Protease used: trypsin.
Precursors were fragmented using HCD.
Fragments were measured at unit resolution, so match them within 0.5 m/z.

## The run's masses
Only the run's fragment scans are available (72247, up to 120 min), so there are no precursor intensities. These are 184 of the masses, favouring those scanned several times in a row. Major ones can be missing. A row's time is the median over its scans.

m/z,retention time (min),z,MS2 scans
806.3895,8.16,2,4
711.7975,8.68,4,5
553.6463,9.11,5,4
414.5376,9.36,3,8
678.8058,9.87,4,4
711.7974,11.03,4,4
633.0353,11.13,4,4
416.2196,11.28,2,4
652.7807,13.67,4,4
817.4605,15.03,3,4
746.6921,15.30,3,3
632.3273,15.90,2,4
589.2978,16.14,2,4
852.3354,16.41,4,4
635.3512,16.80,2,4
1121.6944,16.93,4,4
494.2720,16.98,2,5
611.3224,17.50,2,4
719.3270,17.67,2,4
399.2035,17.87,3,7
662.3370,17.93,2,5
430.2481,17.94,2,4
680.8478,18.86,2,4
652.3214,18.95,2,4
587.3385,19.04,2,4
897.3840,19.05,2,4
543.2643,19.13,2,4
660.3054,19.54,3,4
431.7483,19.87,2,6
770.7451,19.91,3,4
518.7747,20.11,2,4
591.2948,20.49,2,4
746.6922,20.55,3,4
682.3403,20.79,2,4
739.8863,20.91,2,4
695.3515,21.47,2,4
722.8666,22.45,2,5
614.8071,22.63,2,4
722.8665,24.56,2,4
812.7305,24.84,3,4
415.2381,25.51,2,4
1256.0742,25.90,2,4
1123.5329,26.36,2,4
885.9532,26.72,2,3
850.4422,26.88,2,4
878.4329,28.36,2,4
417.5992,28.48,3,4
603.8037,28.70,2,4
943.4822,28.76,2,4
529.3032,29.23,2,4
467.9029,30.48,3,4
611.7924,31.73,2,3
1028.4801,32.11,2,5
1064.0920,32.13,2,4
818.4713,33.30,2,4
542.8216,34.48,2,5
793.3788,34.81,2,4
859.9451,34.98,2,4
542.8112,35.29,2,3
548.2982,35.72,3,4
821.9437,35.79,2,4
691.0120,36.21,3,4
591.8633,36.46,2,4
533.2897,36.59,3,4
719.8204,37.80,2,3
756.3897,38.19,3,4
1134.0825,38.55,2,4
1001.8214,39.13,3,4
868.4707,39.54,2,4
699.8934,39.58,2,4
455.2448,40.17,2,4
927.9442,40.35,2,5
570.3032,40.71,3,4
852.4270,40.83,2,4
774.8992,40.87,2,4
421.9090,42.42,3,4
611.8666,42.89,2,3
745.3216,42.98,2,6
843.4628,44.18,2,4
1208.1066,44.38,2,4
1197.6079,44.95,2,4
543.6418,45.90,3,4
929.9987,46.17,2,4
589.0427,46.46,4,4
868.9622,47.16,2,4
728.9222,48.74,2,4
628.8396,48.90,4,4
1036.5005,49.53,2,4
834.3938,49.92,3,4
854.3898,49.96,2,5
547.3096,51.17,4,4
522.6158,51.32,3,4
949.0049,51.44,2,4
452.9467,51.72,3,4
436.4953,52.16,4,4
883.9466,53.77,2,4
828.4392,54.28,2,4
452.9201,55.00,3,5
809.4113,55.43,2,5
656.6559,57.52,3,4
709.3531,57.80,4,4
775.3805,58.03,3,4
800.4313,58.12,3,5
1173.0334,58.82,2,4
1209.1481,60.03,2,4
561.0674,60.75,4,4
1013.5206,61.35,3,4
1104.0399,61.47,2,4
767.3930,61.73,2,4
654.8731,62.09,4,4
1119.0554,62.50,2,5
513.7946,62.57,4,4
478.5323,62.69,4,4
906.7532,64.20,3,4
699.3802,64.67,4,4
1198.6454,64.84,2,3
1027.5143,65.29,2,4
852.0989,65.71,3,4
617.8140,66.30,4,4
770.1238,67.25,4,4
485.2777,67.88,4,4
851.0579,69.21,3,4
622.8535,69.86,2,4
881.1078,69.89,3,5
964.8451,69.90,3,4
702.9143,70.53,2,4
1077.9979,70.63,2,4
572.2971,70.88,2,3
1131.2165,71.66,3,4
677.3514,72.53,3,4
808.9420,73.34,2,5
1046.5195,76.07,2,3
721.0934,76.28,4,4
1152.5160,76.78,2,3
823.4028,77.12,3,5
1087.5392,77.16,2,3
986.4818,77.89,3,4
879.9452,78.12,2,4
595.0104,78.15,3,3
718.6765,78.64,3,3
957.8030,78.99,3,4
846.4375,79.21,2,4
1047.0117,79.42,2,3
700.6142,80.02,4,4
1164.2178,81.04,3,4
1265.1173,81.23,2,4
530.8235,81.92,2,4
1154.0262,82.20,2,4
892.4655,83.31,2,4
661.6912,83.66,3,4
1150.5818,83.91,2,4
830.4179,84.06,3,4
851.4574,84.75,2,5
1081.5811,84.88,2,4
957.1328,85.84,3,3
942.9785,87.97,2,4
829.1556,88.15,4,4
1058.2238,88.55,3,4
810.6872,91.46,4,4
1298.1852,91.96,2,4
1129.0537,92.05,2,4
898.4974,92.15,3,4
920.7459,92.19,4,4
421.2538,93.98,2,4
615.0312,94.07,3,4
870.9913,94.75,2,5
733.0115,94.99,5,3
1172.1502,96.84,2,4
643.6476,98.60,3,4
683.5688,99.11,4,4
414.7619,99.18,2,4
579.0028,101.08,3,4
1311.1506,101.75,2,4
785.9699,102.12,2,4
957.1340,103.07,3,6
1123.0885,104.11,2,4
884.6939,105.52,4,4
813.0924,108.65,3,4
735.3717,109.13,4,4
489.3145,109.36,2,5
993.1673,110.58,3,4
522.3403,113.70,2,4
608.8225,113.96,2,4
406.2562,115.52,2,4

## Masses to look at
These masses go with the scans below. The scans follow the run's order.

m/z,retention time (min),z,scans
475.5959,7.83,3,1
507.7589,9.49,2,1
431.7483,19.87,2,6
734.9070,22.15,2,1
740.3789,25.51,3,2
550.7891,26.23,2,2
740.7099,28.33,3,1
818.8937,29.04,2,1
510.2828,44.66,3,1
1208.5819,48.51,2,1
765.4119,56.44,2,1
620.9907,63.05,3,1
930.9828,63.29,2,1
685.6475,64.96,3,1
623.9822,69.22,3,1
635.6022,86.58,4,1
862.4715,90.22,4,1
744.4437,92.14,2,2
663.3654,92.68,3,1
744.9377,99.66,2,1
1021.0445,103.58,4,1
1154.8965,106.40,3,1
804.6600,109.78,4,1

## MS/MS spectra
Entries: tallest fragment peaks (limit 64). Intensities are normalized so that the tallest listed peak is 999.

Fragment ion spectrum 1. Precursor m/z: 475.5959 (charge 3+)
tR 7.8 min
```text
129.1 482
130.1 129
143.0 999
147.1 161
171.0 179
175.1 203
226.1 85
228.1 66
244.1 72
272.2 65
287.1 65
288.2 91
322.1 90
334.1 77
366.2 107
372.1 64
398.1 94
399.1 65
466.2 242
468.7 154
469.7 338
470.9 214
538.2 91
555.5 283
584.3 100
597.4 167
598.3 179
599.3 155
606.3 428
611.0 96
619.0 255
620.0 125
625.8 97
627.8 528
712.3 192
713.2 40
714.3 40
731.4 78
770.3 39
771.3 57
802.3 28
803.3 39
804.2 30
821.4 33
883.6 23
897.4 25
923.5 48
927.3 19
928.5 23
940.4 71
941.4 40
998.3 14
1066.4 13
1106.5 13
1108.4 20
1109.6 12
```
Assignments:
* 147.1 = y1+ +K
* 611.0 = y6+
* 712.3 = y7+ +T
* 883.6 = y8+ +K(+43.01)
* 940.4 = y9+ +G
* 555.5 = y11++ +GL
* 627.8 = y13++ +GS
* 171.0 = b2+ +GI
* 228.1 = b3+ +G
* 372.1 = b5+ +SG
* 928.5 = b11+
* 129.1 = y1-H2O+
* 923.5 = y9-NH3+
* 619.0 = y13-H2O++
* 143.0 = a2+
* 287.1 = a4+
* 469.7 = parent-H2O+++
* 941.4 = y9+ isotope
Match: GIGSGLGK(+43.01)TGGRGHK - 90%

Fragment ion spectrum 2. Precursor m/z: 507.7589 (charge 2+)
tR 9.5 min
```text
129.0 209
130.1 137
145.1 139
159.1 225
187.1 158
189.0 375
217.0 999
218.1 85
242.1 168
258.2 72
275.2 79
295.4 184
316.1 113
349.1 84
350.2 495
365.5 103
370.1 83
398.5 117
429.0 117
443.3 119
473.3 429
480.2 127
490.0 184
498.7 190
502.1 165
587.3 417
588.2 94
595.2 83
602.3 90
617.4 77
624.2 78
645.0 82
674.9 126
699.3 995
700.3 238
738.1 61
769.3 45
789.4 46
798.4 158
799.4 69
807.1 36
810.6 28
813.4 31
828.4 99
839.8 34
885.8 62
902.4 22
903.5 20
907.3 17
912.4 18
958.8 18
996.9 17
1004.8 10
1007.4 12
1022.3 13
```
Assignments:
* 275.2 = y2+ +QK
* 473.3 = y4+ +PT
* 602.3 = y5+ +E
* 699.3 = y6+ +P
* 350.2 = y6++
* 798.4 = y7+ +V
* 217.0 = b2+ +SE
* 316.1 = b3+ +V
* 129.0 = y1-H2O+
* 258.2 = y2-NH3+
* 189.0 = a2+
* 498.7 = parent-H2O++
* 700.3 = y6+ isotope
* 799.4 = y7+ isotope
Match: SEVPEPTQK - 99%

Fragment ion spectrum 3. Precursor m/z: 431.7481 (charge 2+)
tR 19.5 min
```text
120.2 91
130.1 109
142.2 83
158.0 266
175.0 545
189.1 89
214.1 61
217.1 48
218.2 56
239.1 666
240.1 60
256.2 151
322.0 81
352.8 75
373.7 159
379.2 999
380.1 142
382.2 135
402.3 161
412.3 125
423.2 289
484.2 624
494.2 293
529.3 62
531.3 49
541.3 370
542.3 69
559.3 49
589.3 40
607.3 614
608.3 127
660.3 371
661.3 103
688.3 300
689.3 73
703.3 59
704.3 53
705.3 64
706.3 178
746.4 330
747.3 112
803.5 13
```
Assignments:
* 175.0 = y1+ +R
* 379.2 = y3+ +GF
* 494.2 = y4+ +D
* 607.3 = y5+ +I
* 382.2 = y6++ +R
* 256.2 = b2+ +VR
* 484.2 = b4+ +ID
* 541.3 = b5+ +G
* 688.3 = b6+ +F
* 158.0 = y1-NH3+
* 589.3 = y5-H2O+
* 746.4 = y6-NH3+
* 239.1 = b2-NH3+
* 380.1 = y3+ isotope
* 542.3 = b5+ isotope
* 608.3 = y5+ isotope
* 689.3 = b6+ isotope
* 747.3 = y6-NH3+ isotope
Match: VRIDGFR - 99%

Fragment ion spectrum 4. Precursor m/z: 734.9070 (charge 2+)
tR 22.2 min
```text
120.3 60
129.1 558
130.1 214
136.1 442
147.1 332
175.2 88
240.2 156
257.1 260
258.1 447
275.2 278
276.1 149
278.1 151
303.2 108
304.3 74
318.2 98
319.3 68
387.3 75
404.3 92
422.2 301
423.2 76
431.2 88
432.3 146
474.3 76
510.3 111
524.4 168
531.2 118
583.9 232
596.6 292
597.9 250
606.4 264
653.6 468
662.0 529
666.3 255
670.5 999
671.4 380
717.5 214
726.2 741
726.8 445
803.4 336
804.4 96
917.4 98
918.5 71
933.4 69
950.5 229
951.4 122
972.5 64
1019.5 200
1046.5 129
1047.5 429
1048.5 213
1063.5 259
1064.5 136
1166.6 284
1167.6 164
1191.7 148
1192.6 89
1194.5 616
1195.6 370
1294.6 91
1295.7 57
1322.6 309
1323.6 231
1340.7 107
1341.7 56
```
Assignments:
* 147.1 = y1+ +K
* 275.2 = y2+ +Q
* 422.2 = y3+ +F
* 666.3 = y5+ +PF
* 950.5 = y7+ +RQ
* 1063.5 = y8+ +L
* 1191.7 = y9+ +K
* 596.6 = y9++
* 653.6 = y10++ +N
* 278.1 = b2+ +YN
* 803.4 = b6+
* 1047.5 = b8+ +PF
* 524.4 = b8++
* 1194.5 = b9+ +F
* 597.9 = b9++
* 1322.6 = b10+ +Q
* 662.0 = b10++
* 129.1 = y1-H2O+
* 257.1 = y2-H2O+
* 258.1 = y2-NH3+
* 404.3 = y3-H2O+
* 933.4 = y7-NH3+
* 1046.5 = y8-NH3+
* 1019.5 = a8+
* 1166.6 = a9+
* 1294.6 = a10+
* 726.2 = parent-H2O++
* 726.8 = parent-NH3++
* 423.2 = y3+ isotope
* 804.4 = b6+ isotope
* 951.4 = y7+ isotope
* 1048.5 = b8+ isotope
* 1064.5 = y8+ isotope
* 1192.6 = y9+ isotope
* 1195.6 = b9+ isotope
* 1323.6 = b10+ isotope
Match: YNKLRQPFFQK - 99%

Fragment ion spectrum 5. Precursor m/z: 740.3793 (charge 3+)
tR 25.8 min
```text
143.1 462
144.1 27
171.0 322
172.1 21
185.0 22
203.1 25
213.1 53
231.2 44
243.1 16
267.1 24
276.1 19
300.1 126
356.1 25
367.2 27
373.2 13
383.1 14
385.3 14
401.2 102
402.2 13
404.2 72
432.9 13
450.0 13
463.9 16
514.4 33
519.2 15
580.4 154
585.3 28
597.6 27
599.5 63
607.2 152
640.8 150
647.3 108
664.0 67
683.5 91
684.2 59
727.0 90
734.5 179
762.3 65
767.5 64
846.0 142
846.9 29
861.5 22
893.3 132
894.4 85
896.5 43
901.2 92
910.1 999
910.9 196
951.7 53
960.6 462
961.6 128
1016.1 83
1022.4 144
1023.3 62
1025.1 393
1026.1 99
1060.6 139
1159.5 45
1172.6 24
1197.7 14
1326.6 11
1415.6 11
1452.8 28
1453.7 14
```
Assignments:
* 404.2 = y3+ +TRK
* 267.1 = y4++ +E
* 647.3 = y5+ +N
* 762.3 = y6+ +D
* 893.3 = y7+ +M
* 1022.4 = y8+ +E
* 1159.5 = y9+ +H
* 580.4 = y9++
* 1452.8 = y12+ +PPV
* 727.0 = y12++
* 861.5 = y14++ +LR
* 910.1 = y15++ +P
* 607.2 = y15+++
* 960.6 = y16++ +T
* 640.8 = y16+++
* 1025.1 = y17++ +E
* 171.0 = b2+ +GL
* 300.1 = b3+ +E
* 401.2 = b4+ +T
* 767.5 = b7+ +PLR
* 1060.6 = b10+ +PPV
* 1197.7 = b11+ +H
* 599.5 = b11++
* 664.0 = b12++ +E
* 901.2 = y15-H2O++
* 1016.1 = y17-H2O++
* 143.1 = a2+
* 734.5 = parent-H2O+++
* 402.2 = b4+ isotope
* 894.4 = y7+ isotope
* 1023.3 = y8+ isotope
* 1453.7 = y12+ isotope
Match: GLETPLRPPVHEMDNETRK - 99%

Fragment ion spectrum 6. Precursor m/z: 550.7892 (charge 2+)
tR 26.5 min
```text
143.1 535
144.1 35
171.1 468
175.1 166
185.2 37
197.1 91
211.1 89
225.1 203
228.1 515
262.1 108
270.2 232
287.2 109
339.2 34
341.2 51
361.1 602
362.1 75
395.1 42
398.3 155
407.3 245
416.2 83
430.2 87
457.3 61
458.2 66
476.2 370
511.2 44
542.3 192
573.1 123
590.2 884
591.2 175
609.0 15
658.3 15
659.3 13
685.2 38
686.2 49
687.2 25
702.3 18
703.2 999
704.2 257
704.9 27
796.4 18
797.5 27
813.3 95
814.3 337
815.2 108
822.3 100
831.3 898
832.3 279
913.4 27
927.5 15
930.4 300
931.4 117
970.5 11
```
Assignments:
* 175.1 = y1+ +R
* 361.1 = y3+ +GE
* 476.2 = y4+ +N(+0.98)
* 590.2 = y5+ +N
* 703.2 = y6+ +I
* 831.3 = y7+ +Q
* 416.2 = y7++
* 930.4 = y8+ +V
* 171.1 = b2+ +GL
* 270.2 = b3+ +V
* 398.3 = b4+ +Q
* 511.2 = b5+ +I
* 797.5 = b8+ +NN(+0.98)G
* 458.2 = y4-H2O+
* 573.1 = y5-NH3+
* 685.2 = y6-H2O+
* 686.2 = y6-NH3+
* 813.3 = y7-H2O+
* 407.3 = y7-H2O++
* 913.4 = y8-NH3+
* 143.1 = a2+
* 362.1 = y3+ isotope
* 591.2 = y5+ isotope
* 687.2 = y6-NH3+ isotope
* 704.2 = y6+ isotope
* 832.3 = y7+ isotope
* 931.4 = y8+ isotope
Match: GLVQINN(+0.98)GER - 95%

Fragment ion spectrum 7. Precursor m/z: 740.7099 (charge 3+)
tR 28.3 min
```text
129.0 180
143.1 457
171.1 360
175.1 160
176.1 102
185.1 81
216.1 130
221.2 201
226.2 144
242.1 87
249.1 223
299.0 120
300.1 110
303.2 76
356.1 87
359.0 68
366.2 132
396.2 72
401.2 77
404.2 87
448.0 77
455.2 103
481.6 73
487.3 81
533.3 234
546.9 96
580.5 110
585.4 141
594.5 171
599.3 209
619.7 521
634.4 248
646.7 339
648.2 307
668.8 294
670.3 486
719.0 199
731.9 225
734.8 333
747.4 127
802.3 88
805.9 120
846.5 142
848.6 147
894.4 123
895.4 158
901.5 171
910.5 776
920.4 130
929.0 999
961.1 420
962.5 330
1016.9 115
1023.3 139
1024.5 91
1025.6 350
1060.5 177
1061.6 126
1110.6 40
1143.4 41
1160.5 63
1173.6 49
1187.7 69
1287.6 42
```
Against scan 5, the neutral mass is about 0.99 Da heavier. Recurring here: that scan's b2+, b4+, b10+, b11++, y3+, y9++, y15++ and y16++.
Assignments:
* 303.2 = y2+ +RK
* 404.2 = y3+ +T
* 533.3 = y4+ +E
* 648.2 = y5+ +N(+0.98)
* 894.4 = y7+ +MD
* 448.0 = y7++
* 1023.3 = y8+ +E
* 1160.5 = y9+ +H
* 580.5 = y9++
* 910.5 = y15++
* 961.1 = y16++ +T
* 1025.6 = y17++ +E
* 171.1 = b2+ +GL
* 401.2 = b4+ +ET
* 481.6 = b9++
* 1060.5 = b10+ +V
* 599.3 = b11++ +H
* 129.0 = y1-H2O+
* 1143.4 = y9-NH3+
* 901.5 = y15-H2O++
* 846.5 = b8-H2O+
* 143.1 = a2+
* 734.8 = parent-H2O+++
* 1024.5 = y8+ isotope
* 1061.6 = b10+ isotope
Match: GLETPLRPPVHEMDN(+0.98)ETRK - 98%

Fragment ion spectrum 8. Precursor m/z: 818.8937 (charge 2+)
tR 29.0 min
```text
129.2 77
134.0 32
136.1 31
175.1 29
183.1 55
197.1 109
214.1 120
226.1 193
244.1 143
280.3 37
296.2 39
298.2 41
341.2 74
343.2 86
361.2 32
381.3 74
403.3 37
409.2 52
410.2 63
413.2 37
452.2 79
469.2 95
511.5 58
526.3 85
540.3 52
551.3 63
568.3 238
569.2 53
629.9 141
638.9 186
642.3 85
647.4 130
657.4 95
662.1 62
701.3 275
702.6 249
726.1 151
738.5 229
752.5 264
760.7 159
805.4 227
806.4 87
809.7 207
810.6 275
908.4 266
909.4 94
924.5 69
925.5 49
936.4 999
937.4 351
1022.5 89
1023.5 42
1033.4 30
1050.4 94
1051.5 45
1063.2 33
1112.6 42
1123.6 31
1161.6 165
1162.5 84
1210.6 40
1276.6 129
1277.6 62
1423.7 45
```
Assignments:
* 134.0 = y1+ +D
* 361.2 = y3+ +QV
* 701.3 = y6+ +PKD
* 1423.7 = y12+
* 214.1 = b2+ +GR
* 410.2 = b4+ +PV
* 642.3 = b6+ +TM
* 805.4 = b7+ +Y
* 403.3 = b7++
* 936.4 = b8+ +M
* 1033.4 = b9+ +P
* 1161.6 = b10+ +K
* 1276.6 = b11+ +D
* 638.9 = b11++
* 752.5 = b13++ +QV
* 343.2 = y3-H2O+
* 1210.6 = y10-NH3+
* 197.1 = b2-NH3+
* 908.4 = a8+
* 809.7 = parent-H2O++
* 136.1 = imm. Y
* 806.4 = b7+ isotope
* 937.4 = b8+ isotope
* 1162.5 = b10+ isotope
* 1277.6 = b11+ isotope
Match: GRPVTMYMPKDQVD - 99%

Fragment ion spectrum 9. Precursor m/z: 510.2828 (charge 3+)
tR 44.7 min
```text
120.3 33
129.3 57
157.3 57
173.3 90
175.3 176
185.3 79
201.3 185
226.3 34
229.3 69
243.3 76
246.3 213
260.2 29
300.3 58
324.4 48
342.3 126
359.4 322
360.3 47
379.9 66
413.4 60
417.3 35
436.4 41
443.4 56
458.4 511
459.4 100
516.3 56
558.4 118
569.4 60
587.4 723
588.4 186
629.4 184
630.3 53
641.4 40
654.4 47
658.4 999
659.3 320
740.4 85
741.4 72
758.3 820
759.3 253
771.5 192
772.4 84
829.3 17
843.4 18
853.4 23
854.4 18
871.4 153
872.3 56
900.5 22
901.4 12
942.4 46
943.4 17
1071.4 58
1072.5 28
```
Assignments:
* 175.3 = y1+ +R
* 246.3 = y2+ +A
* 359.4 = y3+ +L
* 458.4 = y4+ +V
* 587.4 = y5+ +E
* 658.4 = y6+ +A
* 771.5 = y7+ +I
* 900.5 = y8+ +E
* 243.3 = b2+ +NK
* 342.3 = b3+ +V
* 443.4 = b4+ +T
* 558.4 = b5+ +D
* 629.4 = b6+ +A
* 758.3 = b7+ +E
* 379.9 = b7++
* 871.4 = b8+ +I
* 436.4 = b8++
* 942.4 = b9+ +A
* 1071.4 = b10+ +E
* 569.4 = y5-H2O+
* 641.4 = y6-NH3+
* 226.3 = b2-NH3+
* 324.4 = b3-H2O+
* 740.4 = b7-H2O+
* 360.3 = y3+ isotope
* 459.4 = y4+ isotope
* 588.4 = y5+ isotope
* 630.3 = b6+ isotope
* 659.3 = y6+ isotope
* 759.3 = b7+ isotope
* 772.4 = y7+ isotope
* 872.3 = b8+ isotope
* 901.4 = y8+ isotope
* 943.4 = b9+ isotope
* 1072.5 = b10+ isotope
Match: NKVTDAEIAEVLAR - 99%

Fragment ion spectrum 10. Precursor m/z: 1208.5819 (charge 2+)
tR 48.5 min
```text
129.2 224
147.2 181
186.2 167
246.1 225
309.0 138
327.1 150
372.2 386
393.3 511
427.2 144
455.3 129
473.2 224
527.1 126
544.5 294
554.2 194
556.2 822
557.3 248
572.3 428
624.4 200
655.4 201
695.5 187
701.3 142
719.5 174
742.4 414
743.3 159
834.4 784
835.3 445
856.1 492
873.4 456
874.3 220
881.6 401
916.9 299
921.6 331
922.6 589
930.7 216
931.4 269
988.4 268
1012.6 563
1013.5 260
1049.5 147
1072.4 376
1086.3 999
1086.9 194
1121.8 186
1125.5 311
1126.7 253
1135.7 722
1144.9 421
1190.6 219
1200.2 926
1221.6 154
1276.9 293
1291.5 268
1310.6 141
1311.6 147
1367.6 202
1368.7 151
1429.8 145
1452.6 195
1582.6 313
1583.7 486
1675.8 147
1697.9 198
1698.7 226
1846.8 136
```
Assignments:
* 147.2 = y1+ +K
* 246.1 = y2+ +V
* 393.3 = y3+ +F
* 556.2 = y4+ +Y
* 655.4 = y5+ +V
* 742.4 = y6+ +S
* 873.4 = y7+ +M
* 988.4 = y8+ +D
* 1125.5 = y9+ +H
* 1310.6 = y11+ +NA
* 1367.6 = y12+ +G
* 1582.6 = y14+ +SQ
* 1072.4 = y19++
* 1144.9 = y21++ +GS
* 186.2 = b2+ +KG
* 372.2 = b4+ +SV
* 473.2 = b5+ +T
* 572.3 = b6+ +V
* 719.5 = b7+ +F
* 834.4 = b8+ +D
* 1049.5 = b10+ +SQ
* 1291.5 = b13+ +GNA
* 881.6 = b17++
* 1012.6 = b19++ +VY
* 455.3 = b5-H2O+
* 554.2 = b6-H2O+
* 701.3 = b7-H2O+
* 1135.7 = b21++ or y21-H2O++
* 557.3 = y4+ isotope
* 743.3 = y6+ isotope
* 835.3 = b8+ isotope
* 874.3 = y7+ isotope
* 1126.7 = y9+ isotope
* 1368.7 = y12+ isotope
Match: KGSVTVFDSQGNAHDMSVYFVK - 99%

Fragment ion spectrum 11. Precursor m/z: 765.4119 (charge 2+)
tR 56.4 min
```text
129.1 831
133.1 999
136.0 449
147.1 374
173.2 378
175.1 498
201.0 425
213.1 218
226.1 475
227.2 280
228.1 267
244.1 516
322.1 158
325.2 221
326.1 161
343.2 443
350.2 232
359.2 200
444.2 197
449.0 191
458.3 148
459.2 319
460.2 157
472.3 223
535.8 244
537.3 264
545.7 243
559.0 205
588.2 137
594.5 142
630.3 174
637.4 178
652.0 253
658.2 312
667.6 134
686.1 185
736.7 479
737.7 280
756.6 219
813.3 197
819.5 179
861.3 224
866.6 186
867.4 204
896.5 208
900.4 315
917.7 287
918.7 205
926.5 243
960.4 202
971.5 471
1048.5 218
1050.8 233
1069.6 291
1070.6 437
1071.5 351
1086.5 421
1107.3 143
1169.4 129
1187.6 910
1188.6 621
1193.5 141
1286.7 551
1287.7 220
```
Relative to scan 9, this peptide measures about 0.98 Da heavier. The peaks in common include scan 9's y1+, y3+, y4+, y6+ and y8+.
Assignments:
* 175.1 = y1+ +R
* 359.2 = y3+ +LA
* 458.3 = y4+ +V
* 658.2 = y6+ +AE
* 900.4 = y8+ +EI
* 971.5 = y9+ +A
* 1086.5 = y10+ +D
* 1187.6 = y11+ +T
* 594.5 = y11++
* 1286.7 = y12+ +V
* 244.1 = b2+ +N(+0.98)K
* 343.2 = b3+ +V
* 444.2 = b4+ +T
* 630.3 = b6+ +DA
* 472.3 = b9++ +EIA
* 1069.6 = y10-NH3+
* 226.1 = b2-H2O+
* 325.2 = b3-H2O+
* 926.5 = b9-NH3+
* 756.6 = parent-H2O++
* 1188.6 = y11+ isotope
* 1287.7 = y12+ isotope
Match: N(+0.98)KVTDAEIAEVLAR - 98%

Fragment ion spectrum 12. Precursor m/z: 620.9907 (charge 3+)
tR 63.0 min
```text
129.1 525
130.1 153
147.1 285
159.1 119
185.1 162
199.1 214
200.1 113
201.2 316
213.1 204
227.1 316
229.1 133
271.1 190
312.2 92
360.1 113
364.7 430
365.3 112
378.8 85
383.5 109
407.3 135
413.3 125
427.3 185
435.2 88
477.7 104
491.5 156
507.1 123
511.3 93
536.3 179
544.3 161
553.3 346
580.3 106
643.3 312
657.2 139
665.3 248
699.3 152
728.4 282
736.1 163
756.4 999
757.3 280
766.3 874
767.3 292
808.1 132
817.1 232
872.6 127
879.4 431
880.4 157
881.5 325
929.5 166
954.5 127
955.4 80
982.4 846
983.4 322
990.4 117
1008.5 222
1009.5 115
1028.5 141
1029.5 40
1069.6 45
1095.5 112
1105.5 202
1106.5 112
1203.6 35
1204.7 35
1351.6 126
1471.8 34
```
Assignments:
* 147.1 = y1+ +K
* 407.3 = y3+ +FI
* 536.3 = y4+ +E
* 665.3 = y5+ +E
* 766.3 = y6+ +T
* 879.4 = y7+ +L
* 1008.5 = y8+ +E
* 1105.5 = y9+ +P
* 553.3 = y9++
* 817.1 = y13++
* 881.5 = y14++ +E
* 229.1 = b2+ +VE
* 643.3 = b5+ +ERE
* 756.4 = b6+ +L
* 378.8 = b6++
* 427.3 = b7++ +P
* 982.4 = b8+ +E
* 1095.5 = b9+ +L
* 129.1 = y1-H2O+
* 990.4 = y8-H2O+
* 544.3 = y9-H2O++
* 872.6 = y14-H2O++
* 201.2 = a2+
* 757.3 = b6+ isotope
* 767.3 = y6+ isotope
* 880.4 = y7+ isotope
* 983.4 = b8+ isotope
* 1009.5 = y8+ isotope
* 1106.5 = y9+ isotope
Match: VEERELPELTEEFIK - 99%

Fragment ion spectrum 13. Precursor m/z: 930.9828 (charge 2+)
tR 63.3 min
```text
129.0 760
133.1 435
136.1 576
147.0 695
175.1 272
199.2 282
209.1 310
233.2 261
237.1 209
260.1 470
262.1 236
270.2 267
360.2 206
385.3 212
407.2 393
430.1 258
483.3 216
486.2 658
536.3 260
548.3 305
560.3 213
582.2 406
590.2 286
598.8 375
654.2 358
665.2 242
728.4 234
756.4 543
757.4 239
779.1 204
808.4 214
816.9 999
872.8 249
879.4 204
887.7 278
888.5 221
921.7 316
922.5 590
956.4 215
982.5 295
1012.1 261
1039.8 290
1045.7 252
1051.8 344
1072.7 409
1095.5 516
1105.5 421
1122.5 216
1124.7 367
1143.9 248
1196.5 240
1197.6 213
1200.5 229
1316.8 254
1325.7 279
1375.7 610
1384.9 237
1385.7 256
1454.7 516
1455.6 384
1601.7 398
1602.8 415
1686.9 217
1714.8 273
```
The same neutral mass as scan 12, in a different charge state and at about the same time. Shared peaks include that scan's b8+, b9+, y1+, y3+, y4+, y7+, y9+ and y13++.
Assignments:
* 147.0 = y1+ +K
* 260.1 = y2+ +I
* 407.2 = y3+ +F
* 536.3 = y4+ +E
* 879.4 = y7+ +LTE
* 1105.5 = y9+ +PE
* 816.9 = y13++
* 756.4 = b6+
* 982.5 = b8+ +PE
* 1095.5 = b9+ +L
* 548.3 = b9++
* 1196.5 = b10+ +T
* 598.8 = b10++
* 1325.7 = b11+ +E
* 1454.7 = b12+ +E
* 1601.7 = b13+ +F
* 1714.8 = b14+ +I
* 129.0 = y1-H2O+
* 486.2 = a4+
* 728.4 = a6+
* 1686.9 = a14+
* 921.7 = parent-H2O++
* 757.4 = b6+ isotope
* 1197.6 = b10+ isotope
* 1455.6 = b12+ isotope
* 1602.8 = b13+ isotope
Match: VEERELPELTEEFIK - 99%

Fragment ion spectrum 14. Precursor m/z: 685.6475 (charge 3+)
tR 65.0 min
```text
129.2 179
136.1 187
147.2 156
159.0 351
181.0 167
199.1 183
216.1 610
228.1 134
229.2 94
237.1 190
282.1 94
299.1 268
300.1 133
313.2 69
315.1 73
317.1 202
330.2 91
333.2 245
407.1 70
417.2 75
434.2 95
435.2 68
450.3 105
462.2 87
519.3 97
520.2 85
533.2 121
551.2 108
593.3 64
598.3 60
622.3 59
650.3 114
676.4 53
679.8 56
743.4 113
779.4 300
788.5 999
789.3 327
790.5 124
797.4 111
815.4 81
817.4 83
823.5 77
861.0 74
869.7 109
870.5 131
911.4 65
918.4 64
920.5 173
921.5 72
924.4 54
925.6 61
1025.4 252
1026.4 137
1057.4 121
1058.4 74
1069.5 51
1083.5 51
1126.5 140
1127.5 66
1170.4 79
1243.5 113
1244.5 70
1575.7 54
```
Assignments:
* 147.2 = y1+ +K
* 333.2 = y2+ +W
* 519.3 = y3+ +W
* 650.3 = y4+ +M
* 797.4 = y5+ +F
* 1025.4 = y7+ +PM
* 1126.5 = y8+ +T
* 1575.7 = y13+
* 788.5 = y13++
* 869.7 = y14++ +Y
* 920.5 = y15++ +T
* 216.1 = b2+ +SQ
* 317.1 = b3+ +T
* 129.2 = y1-H2O+
* 315.1 = y2-H2O+
* 779.4 = y5-H2O+
* 861.0 = y14-H2O++
* 199.1 = b2-NH3+
* 299.1 = b3-H2O+
* 462.2 = b4-H2O+
* 679.8 = parent-H2O+++
* 136.1 = imm. Y
* 159.0 = imm. W
* 1026.4 = y7+ isotope
Match: SQTYPGGTHTPMFMWWK - 99%

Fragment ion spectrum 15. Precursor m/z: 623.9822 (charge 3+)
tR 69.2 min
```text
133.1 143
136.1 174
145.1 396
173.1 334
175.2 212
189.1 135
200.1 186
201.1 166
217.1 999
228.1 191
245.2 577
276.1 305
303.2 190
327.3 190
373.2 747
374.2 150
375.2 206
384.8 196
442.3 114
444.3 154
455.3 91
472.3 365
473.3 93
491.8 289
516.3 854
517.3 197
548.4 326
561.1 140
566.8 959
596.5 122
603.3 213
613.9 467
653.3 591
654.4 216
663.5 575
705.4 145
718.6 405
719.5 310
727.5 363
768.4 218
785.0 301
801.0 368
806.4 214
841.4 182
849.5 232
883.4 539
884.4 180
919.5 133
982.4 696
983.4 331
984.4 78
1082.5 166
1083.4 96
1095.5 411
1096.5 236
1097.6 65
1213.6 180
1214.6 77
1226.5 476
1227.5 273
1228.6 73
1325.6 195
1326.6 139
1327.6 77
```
Assignments:
* 175.2 = y1+ +R
* 516.3 = y4+ +PLM
* 653.3 = y5+ +H
* 327.3 = y5++
* 768.4 = y6+ +D
* 384.8 = y6++
* 883.4 = y7+ +D
* 442.3 = y7++
* 982.4 = y8+ +V
* 491.8 = y8++
* 1095.5 = y9+ +I
* 548.4 = y9++
* 1226.5 = y10+ +M
* 613.9 = y10++
* 1325.6 = y11+ +V
* 663.5 = y11++
* 727.5 = y12++ +Q
* 801.0 = y13++ +F
* 849.5 = y14++ +P
* 566.8 = y14+++
* 173.1 = b2+ +AT
* 145.1 = a2+
* 654.4 = y5+ isotope
* 884.4 = y7+ isotope
* 983.4 = y8+ isotope
* 1096.5 = y9+ isotope
* 1227.5 = y10+ isotope
* 1326.6 = y11+ isotope
Match: ATPFQVMIVDDHPLMR - 99%

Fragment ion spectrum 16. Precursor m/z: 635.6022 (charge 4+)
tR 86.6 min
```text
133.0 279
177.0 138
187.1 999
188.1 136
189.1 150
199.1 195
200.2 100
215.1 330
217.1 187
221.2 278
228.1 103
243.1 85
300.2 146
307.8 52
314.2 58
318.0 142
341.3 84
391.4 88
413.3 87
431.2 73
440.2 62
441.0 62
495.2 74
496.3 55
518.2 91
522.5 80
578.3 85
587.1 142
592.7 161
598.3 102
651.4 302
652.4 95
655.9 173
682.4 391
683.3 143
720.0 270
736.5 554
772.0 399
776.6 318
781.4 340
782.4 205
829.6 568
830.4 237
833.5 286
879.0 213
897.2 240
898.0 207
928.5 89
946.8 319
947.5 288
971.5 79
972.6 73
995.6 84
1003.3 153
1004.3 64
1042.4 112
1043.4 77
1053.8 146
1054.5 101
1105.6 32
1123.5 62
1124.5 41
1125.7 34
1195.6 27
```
Assignments:
* 307.8 = y5++
* 522.5 = y9++
* 587.1 = y10++ +E
* 651.4 = y11++ +E
* 736.5 = y13++ +GI
* 772.0 = y14++ +A
* 829.6 = y15++ +D
* 879.0 = y16++ +V
* 928.5 = y17++ +V
* 228.1 = b2+ +AR
* 341.3 = b3+ +L
* 682.4 = b6+ +VLE
* 781.4 = b7+ +V
* 391.4 = b7++
* 995.6 = b9+ +VD
* 1123.5 = b11+ +AG
* 1105.6 = b11-H2O+
* 782.4 = b7+ isotope
* 1124.5 = b11+ isotope
Match: ARLVLEVVDAGIEEWGADRIGIR with an M+2 precursor - 99%

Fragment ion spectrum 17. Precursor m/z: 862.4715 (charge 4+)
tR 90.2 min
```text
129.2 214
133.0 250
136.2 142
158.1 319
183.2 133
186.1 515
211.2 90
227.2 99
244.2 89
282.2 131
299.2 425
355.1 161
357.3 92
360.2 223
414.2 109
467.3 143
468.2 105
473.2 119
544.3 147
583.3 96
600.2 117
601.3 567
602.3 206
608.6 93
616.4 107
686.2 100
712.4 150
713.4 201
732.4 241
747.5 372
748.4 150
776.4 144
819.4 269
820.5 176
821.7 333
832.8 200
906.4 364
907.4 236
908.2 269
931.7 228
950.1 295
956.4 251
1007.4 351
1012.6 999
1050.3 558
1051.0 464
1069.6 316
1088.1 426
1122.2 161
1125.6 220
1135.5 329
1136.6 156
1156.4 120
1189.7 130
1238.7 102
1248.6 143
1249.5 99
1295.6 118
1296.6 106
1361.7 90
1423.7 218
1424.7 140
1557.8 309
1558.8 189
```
Assignments:
* 360.2 = y4+
* 473.2 = y5+ +I
* 544.3 = y6+ +A
* 601.3 = y7+ +G
* 732.4 = y8+ +M
* 819.4 = y9+ +S
* 906.4 = y10+ +S
* 1007.4 = y11+ +T
* 1135.5 = y12+ +Q
* 1248.6 = y13+ +I
* 1361.7 = y14+ +L
* 1557.8 = y16+ +PV
* 1012.6 = y21++
* 1189.7 = y24++ +PEQ
* 1050.3 = y30+++
* 1088.1 = y31+++ +I
* 186.1 = b2+ +NA
* 299.2 = b3+ +I
* 414.2 = b4+ +D
* 600.2 = b5+ +W
* 713.4 = b6+ +L
* 357.3 = b6++
* 956.4 = b8+ +SR
* 1069.6 = b9+ +L
* 1295.6 = b11+ +PE
* 1423.7 = b12+ +Q
* 282.2 = b3-NH3+
* 158.1 = a2+
* 583.3 = y7-H2O+ or b5-NH3+
* 602.3 = y7+ isotope
* 820.5 = y9+ isotope
* 907.4 = y10+ isotope
* 1136.6 = y12+ isotope
* 1249.5 = y13+ isotope
* 1296.6 = b11+ isotope
* 1424.7 = b12+ isotope
* 1558.8 = y16+ isotope
Match: NAIDWLSRLPEQPLAGKPVLIQTSSMGAIGGAR - 99%

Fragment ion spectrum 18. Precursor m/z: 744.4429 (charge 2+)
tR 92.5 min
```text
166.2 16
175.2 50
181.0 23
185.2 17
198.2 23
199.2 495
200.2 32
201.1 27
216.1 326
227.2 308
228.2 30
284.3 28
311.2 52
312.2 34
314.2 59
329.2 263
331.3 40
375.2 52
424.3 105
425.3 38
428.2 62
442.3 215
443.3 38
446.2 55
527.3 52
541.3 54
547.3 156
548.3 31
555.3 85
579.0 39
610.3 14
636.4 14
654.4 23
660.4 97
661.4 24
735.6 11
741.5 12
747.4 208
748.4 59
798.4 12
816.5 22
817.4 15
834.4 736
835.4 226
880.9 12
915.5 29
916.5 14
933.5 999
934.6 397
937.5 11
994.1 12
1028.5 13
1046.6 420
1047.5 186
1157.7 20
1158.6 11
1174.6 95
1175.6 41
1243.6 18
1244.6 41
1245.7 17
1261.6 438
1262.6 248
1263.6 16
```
Assignments:
* 175.2 = y1+ +R
* 375.2 = y3+ +SL
* 446.2 = y4+ +A
* 547.3 = y5+ +T
* 660.4 = y6+ +I
* 747.4 = y7+ +S
* 834.4 = y8+ +S
* 933.5 = y9+ +V
* 1046.6 = y10+ +I
* 1174.6 = y11+ +Q
* 1261.6 = y12+ +S
* 227.2 = b2+ +LI
* 314.2 = b3+ +S
* 442.3 = b4+ +Q
* 555.3 = b5+ +I
* 654.4 = b6+ +V
* 741.5 = b7+ +S
* 428.2 = y4-H2O+
* 816.5 = y8-H2O+
* 915.5 = y9-H2O+
* 1028.5 = y10-H2O+
* 1243.6 = y12-H2O+
* 1244.6 = y12-NH3+
* 424.3 = b4-H2O+
* 636.4 = b6-H2O+
* 199.2 = a2+
* 527.3 = a5+
* 443.3 = b4+ isotope
* 548.3 = y5+ isotope
* 661.4 = y6+ isotope
* 748.4 = y7+ isotope
* 835.4 = y8+ isotope
* 934.6 = y9+ isotope
* 1047.5 = y10+ isotope
* 1175.6 = y11+ isotope
* 1245.7 = y12-NH3+ isotope
* 1262.6 = y12+ isotope
Match: LISQIVSSITASLR - 99%

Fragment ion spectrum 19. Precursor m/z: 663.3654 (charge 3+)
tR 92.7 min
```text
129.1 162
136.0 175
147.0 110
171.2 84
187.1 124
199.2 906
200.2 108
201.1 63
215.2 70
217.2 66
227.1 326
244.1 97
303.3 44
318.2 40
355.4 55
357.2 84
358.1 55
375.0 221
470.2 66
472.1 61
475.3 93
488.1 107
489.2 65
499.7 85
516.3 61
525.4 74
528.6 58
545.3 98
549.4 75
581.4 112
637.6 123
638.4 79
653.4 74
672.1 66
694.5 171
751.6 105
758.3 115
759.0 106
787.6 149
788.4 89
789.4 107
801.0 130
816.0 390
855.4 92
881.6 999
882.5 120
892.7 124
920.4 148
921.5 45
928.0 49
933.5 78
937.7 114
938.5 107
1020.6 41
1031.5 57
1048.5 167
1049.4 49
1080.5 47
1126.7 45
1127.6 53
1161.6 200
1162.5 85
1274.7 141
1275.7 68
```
Assignments: none
Match: not identified

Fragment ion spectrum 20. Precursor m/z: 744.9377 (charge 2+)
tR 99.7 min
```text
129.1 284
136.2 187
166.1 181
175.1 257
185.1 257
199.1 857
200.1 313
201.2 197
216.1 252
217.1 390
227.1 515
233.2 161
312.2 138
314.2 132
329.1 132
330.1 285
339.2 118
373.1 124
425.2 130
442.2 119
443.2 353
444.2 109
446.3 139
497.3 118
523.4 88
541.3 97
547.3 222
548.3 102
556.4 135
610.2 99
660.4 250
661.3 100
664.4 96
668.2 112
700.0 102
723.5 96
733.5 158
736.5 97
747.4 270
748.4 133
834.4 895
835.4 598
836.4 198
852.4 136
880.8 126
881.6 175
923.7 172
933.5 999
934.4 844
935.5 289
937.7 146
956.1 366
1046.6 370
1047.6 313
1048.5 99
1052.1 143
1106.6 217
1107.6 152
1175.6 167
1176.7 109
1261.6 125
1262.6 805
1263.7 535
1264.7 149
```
Against scan 18, the neutral mass is about 0.99 Da heavier. Recurring here: scan 18's y1+, y4+, y5+, y6+, y7+, y8+, y9+ and y10+.
Assignments:
* 175.1 = y1+ +R
* 446.3 = y4+ +ASL
* 547.3 = y5+ +T
* 660.4 = y6+ +I
* 747.4 = y7+ +S
* 834.4 = y8+ +S
* 933.5 = y9+ +V
* 1046.6 = y10+ +I
* 1175.6 = y11+ +Q(+0.98)
* 1262.6 = y12+ +S
* 227.1 = b2+ +LI
* 314.2 = b3+ +S
* 443.2 = b4+ +Q(+0.98)
* 556.4 = b5+ +I
* 425.2 = b4-H2O+
* 199.1 = a2+
* 444.2 = b4+ isotope
* 548.3 = y5+ isotope
* 661.3 = y6+ isotope
* 748.4 = y7+ isotope
* 835.4 = y8+ isotope
* 1047.6 = y10+ isotope
* 1176.7 = y11+ isotope
* 1263.7 = y12+ isotope
Match: LISQ(+0.98)IVSSITASLR - 90%

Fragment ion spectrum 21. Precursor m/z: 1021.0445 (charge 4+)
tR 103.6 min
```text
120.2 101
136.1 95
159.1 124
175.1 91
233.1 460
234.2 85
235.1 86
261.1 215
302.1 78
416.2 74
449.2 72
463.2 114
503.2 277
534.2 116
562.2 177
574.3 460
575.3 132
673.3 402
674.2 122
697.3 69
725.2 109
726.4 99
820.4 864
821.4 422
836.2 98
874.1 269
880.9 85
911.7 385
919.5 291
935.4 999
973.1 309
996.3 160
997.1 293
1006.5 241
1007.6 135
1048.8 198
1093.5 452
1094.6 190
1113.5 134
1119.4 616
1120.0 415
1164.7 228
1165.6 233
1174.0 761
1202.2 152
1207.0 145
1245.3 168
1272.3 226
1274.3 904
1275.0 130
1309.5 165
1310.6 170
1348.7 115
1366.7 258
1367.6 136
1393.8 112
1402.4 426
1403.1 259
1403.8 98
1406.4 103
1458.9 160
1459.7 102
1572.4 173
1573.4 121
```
Assignments:
* 175.1 = y1+ +R
* 416.2 = y3+ +QL
* 503.2 = y4+ +S
* 574.3 = y5+ +A
* 673.3 = y6+ +V
* 820.4 = y7+ +F
* 919.5 = y8+ +V
* 1006.5 = y9+ +S
* 1093.5 = y10+ +S
* 1164.7 = y11+ +A
* 1348.7 = y13+ +AI
* 1202.2 = y22++
* 1406.4 = y26++
* 1119.4 = y31+++
* 1174.0 = y32+++ +Y
* 1207.0 = y33+++ +V
* 1274.3 = y35+++ +SD
* 261.1 = b2+ +FL
* 463.2 = b4+ +SD
* 562.2 = b5+ +V
* 725.2 = b6+ +Y
* 836.2 = b22+++
* 1310.6 = b23++ +L
* 874.1 = b23+++
* 1366.7 = b24++ +L
* 911.7 = b24+++
* 1402.4 = b25++ +A
* 935.4 = b25+++
* 1458.9 = b26++ +I
* 973.1 = b26+++
* 233.1 = a2+
* 697.3 = a6+
* 1113.5 = a10+ or y31-H2O+++
* 1245.3 = y34+++ or b22-NH3++
* 1309.5 = b12-NH3+ or y24++
* 1572.4 = y29++ or b29-H2O++
* 136.1 = imm. Y
* 575.3 = y5+ isotope
* 674.2 = y6+ isotope
* 821.4 = y7+ isotope
* 1007.6 = y9+ isotope
* 1094.6 = y10+ isotope
Match: FLSDVYPDGFKGHTLTLSERNQLLAIASSVFVASQLR with an M+1 precursor - 90%

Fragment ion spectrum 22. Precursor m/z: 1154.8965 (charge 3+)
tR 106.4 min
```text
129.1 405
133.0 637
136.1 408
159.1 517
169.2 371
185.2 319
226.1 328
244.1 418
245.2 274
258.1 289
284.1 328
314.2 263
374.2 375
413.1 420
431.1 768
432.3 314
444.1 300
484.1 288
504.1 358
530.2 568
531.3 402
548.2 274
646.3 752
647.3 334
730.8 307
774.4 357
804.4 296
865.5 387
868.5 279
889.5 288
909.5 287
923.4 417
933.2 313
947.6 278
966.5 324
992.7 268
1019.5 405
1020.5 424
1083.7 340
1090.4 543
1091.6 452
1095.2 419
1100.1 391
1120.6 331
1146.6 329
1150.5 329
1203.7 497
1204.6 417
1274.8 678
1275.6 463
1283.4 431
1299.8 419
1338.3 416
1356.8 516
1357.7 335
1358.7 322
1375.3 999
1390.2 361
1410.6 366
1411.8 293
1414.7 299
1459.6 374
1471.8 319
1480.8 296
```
Assignments:
* 646.3 = y5+
* 774.4 = y6+ +K
* 1019.5 = y8+ +MN
* 1090.4 = y9+ +A
* 1203.7 = y10+ +I
* 1274.8 = y11+ +A
* 1459.6 = y13+ +NA
* 947.6 = y16++ +TWF
* 1299.8 = y23++
* 244.1 = b2+ +KN(+0.98)
* 865.5 = b7+
* 966.5 = b8+ +T
* 484.1 = b8++
* 1095.2 = b19++
* 129.1 = y1-H2O+
* 258.1 = y2-H2O+
* 374.2 = b3-NH3+
* 159.1 = imm. W
* 647.3 = y5+ isotope
* 1204.6 = y10+ isotope
* 1275.6 = y11+ isotope
Match: KN(+0.98)FITLFTGNETSDTWFNAAIAMNKPWSEK - 85%; or anything else - 15%

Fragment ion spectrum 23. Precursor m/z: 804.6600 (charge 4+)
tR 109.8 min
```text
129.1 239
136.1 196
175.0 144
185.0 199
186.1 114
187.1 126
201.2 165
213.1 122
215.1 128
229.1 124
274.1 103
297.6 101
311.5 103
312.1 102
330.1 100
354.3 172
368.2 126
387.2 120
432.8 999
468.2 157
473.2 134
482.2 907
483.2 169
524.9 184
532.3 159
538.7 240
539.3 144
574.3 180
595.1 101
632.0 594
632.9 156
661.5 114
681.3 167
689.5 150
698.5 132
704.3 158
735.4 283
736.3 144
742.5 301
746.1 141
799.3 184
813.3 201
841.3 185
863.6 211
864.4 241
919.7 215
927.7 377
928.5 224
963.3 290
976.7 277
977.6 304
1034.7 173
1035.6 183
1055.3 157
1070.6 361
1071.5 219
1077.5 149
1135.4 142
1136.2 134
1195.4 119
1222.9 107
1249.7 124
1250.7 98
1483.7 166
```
Assignments:
* 175.0 = y1+ +R
* 274.1 = y2+ +V
* 187.1 = y3++ +V
* 704.3 = y6+ +SED
* 841.3 = y7+ +H
* 1135.4 = y9+ +FF
* 1249.7 = y10+ +N
* 1483.7 = y12+ +SF
* 742.5 = y12++
* 863.6 = y14++ +EI
* 927.7 = y15++ +E
* 977.6 = y16++ +V
* 1070.6 = y18++ +AD
* 311.5 = b6++
* 735.4 = b7+ +I
* 368.2 = b7++
* 864.4 = b8+ +E
* 432.8 = b8++
* 963.3 = b9+ +V
* 482.2 = b9++
* 538.7 = b10++ +L
* 574.3 = b11++ +A
* 632.0 = b12++ +D
* 681.3 = b13++ +V
* 746.1 = b14++ +E
* 736.3 = b7+ isotope
* 1250.7 = y10+ isotope
Match: SGLRHAIEVLADVEEISFNFFHSEDVVR - 99%

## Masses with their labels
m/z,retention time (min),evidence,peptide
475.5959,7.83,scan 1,GIGSGLGK(+43.01)TGGRGHK
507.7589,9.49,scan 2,SEVPEPTQK
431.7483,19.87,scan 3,VRIDGFR
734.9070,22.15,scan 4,YNKLRQPFFQK
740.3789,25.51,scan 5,GLETPLRPPVHEMDNETRK
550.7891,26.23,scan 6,GLVQINN(+0.98)GER
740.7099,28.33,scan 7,GLETPLRPPVHEMDN(+0.98)ETRK
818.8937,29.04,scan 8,GRPVTMYMPKDQVD
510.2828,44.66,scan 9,NKVTDAEIAEVLAR
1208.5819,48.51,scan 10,KGSVTVFDSQGNAHDMSVYFVK
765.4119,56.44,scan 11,N(+0.98)KVTDAEIAEVLAR
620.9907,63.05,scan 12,VEERELPELTEEFIK
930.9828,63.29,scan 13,VEERELPELTEEFIK
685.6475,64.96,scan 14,SQTYPGGTHTPMFMWWK
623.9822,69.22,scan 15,ATPFQVMIVDDHPLMR
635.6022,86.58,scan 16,ARLVLEVVDAGIEEWGADRIGIR with an M+2 precursor
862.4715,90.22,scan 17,NAIDWLSRLPEQPLAGKPVLIQTSSMGAIGGAR
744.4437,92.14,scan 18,LISQIVSSITASLR
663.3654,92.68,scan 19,not assigned
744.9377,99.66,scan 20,LISQ(+0.98)IVSSITASLR
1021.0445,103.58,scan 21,FLSDVYPDGFKGHTLTLSERNQLLAIASSVFVASQLR with an M+1 precursor
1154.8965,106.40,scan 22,KN(+0.98)FITLFTGNETSDTWFNAAIAMNKPWSEK
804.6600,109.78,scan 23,SGLRHAIEVLADVEEISFNFFHSEDVVR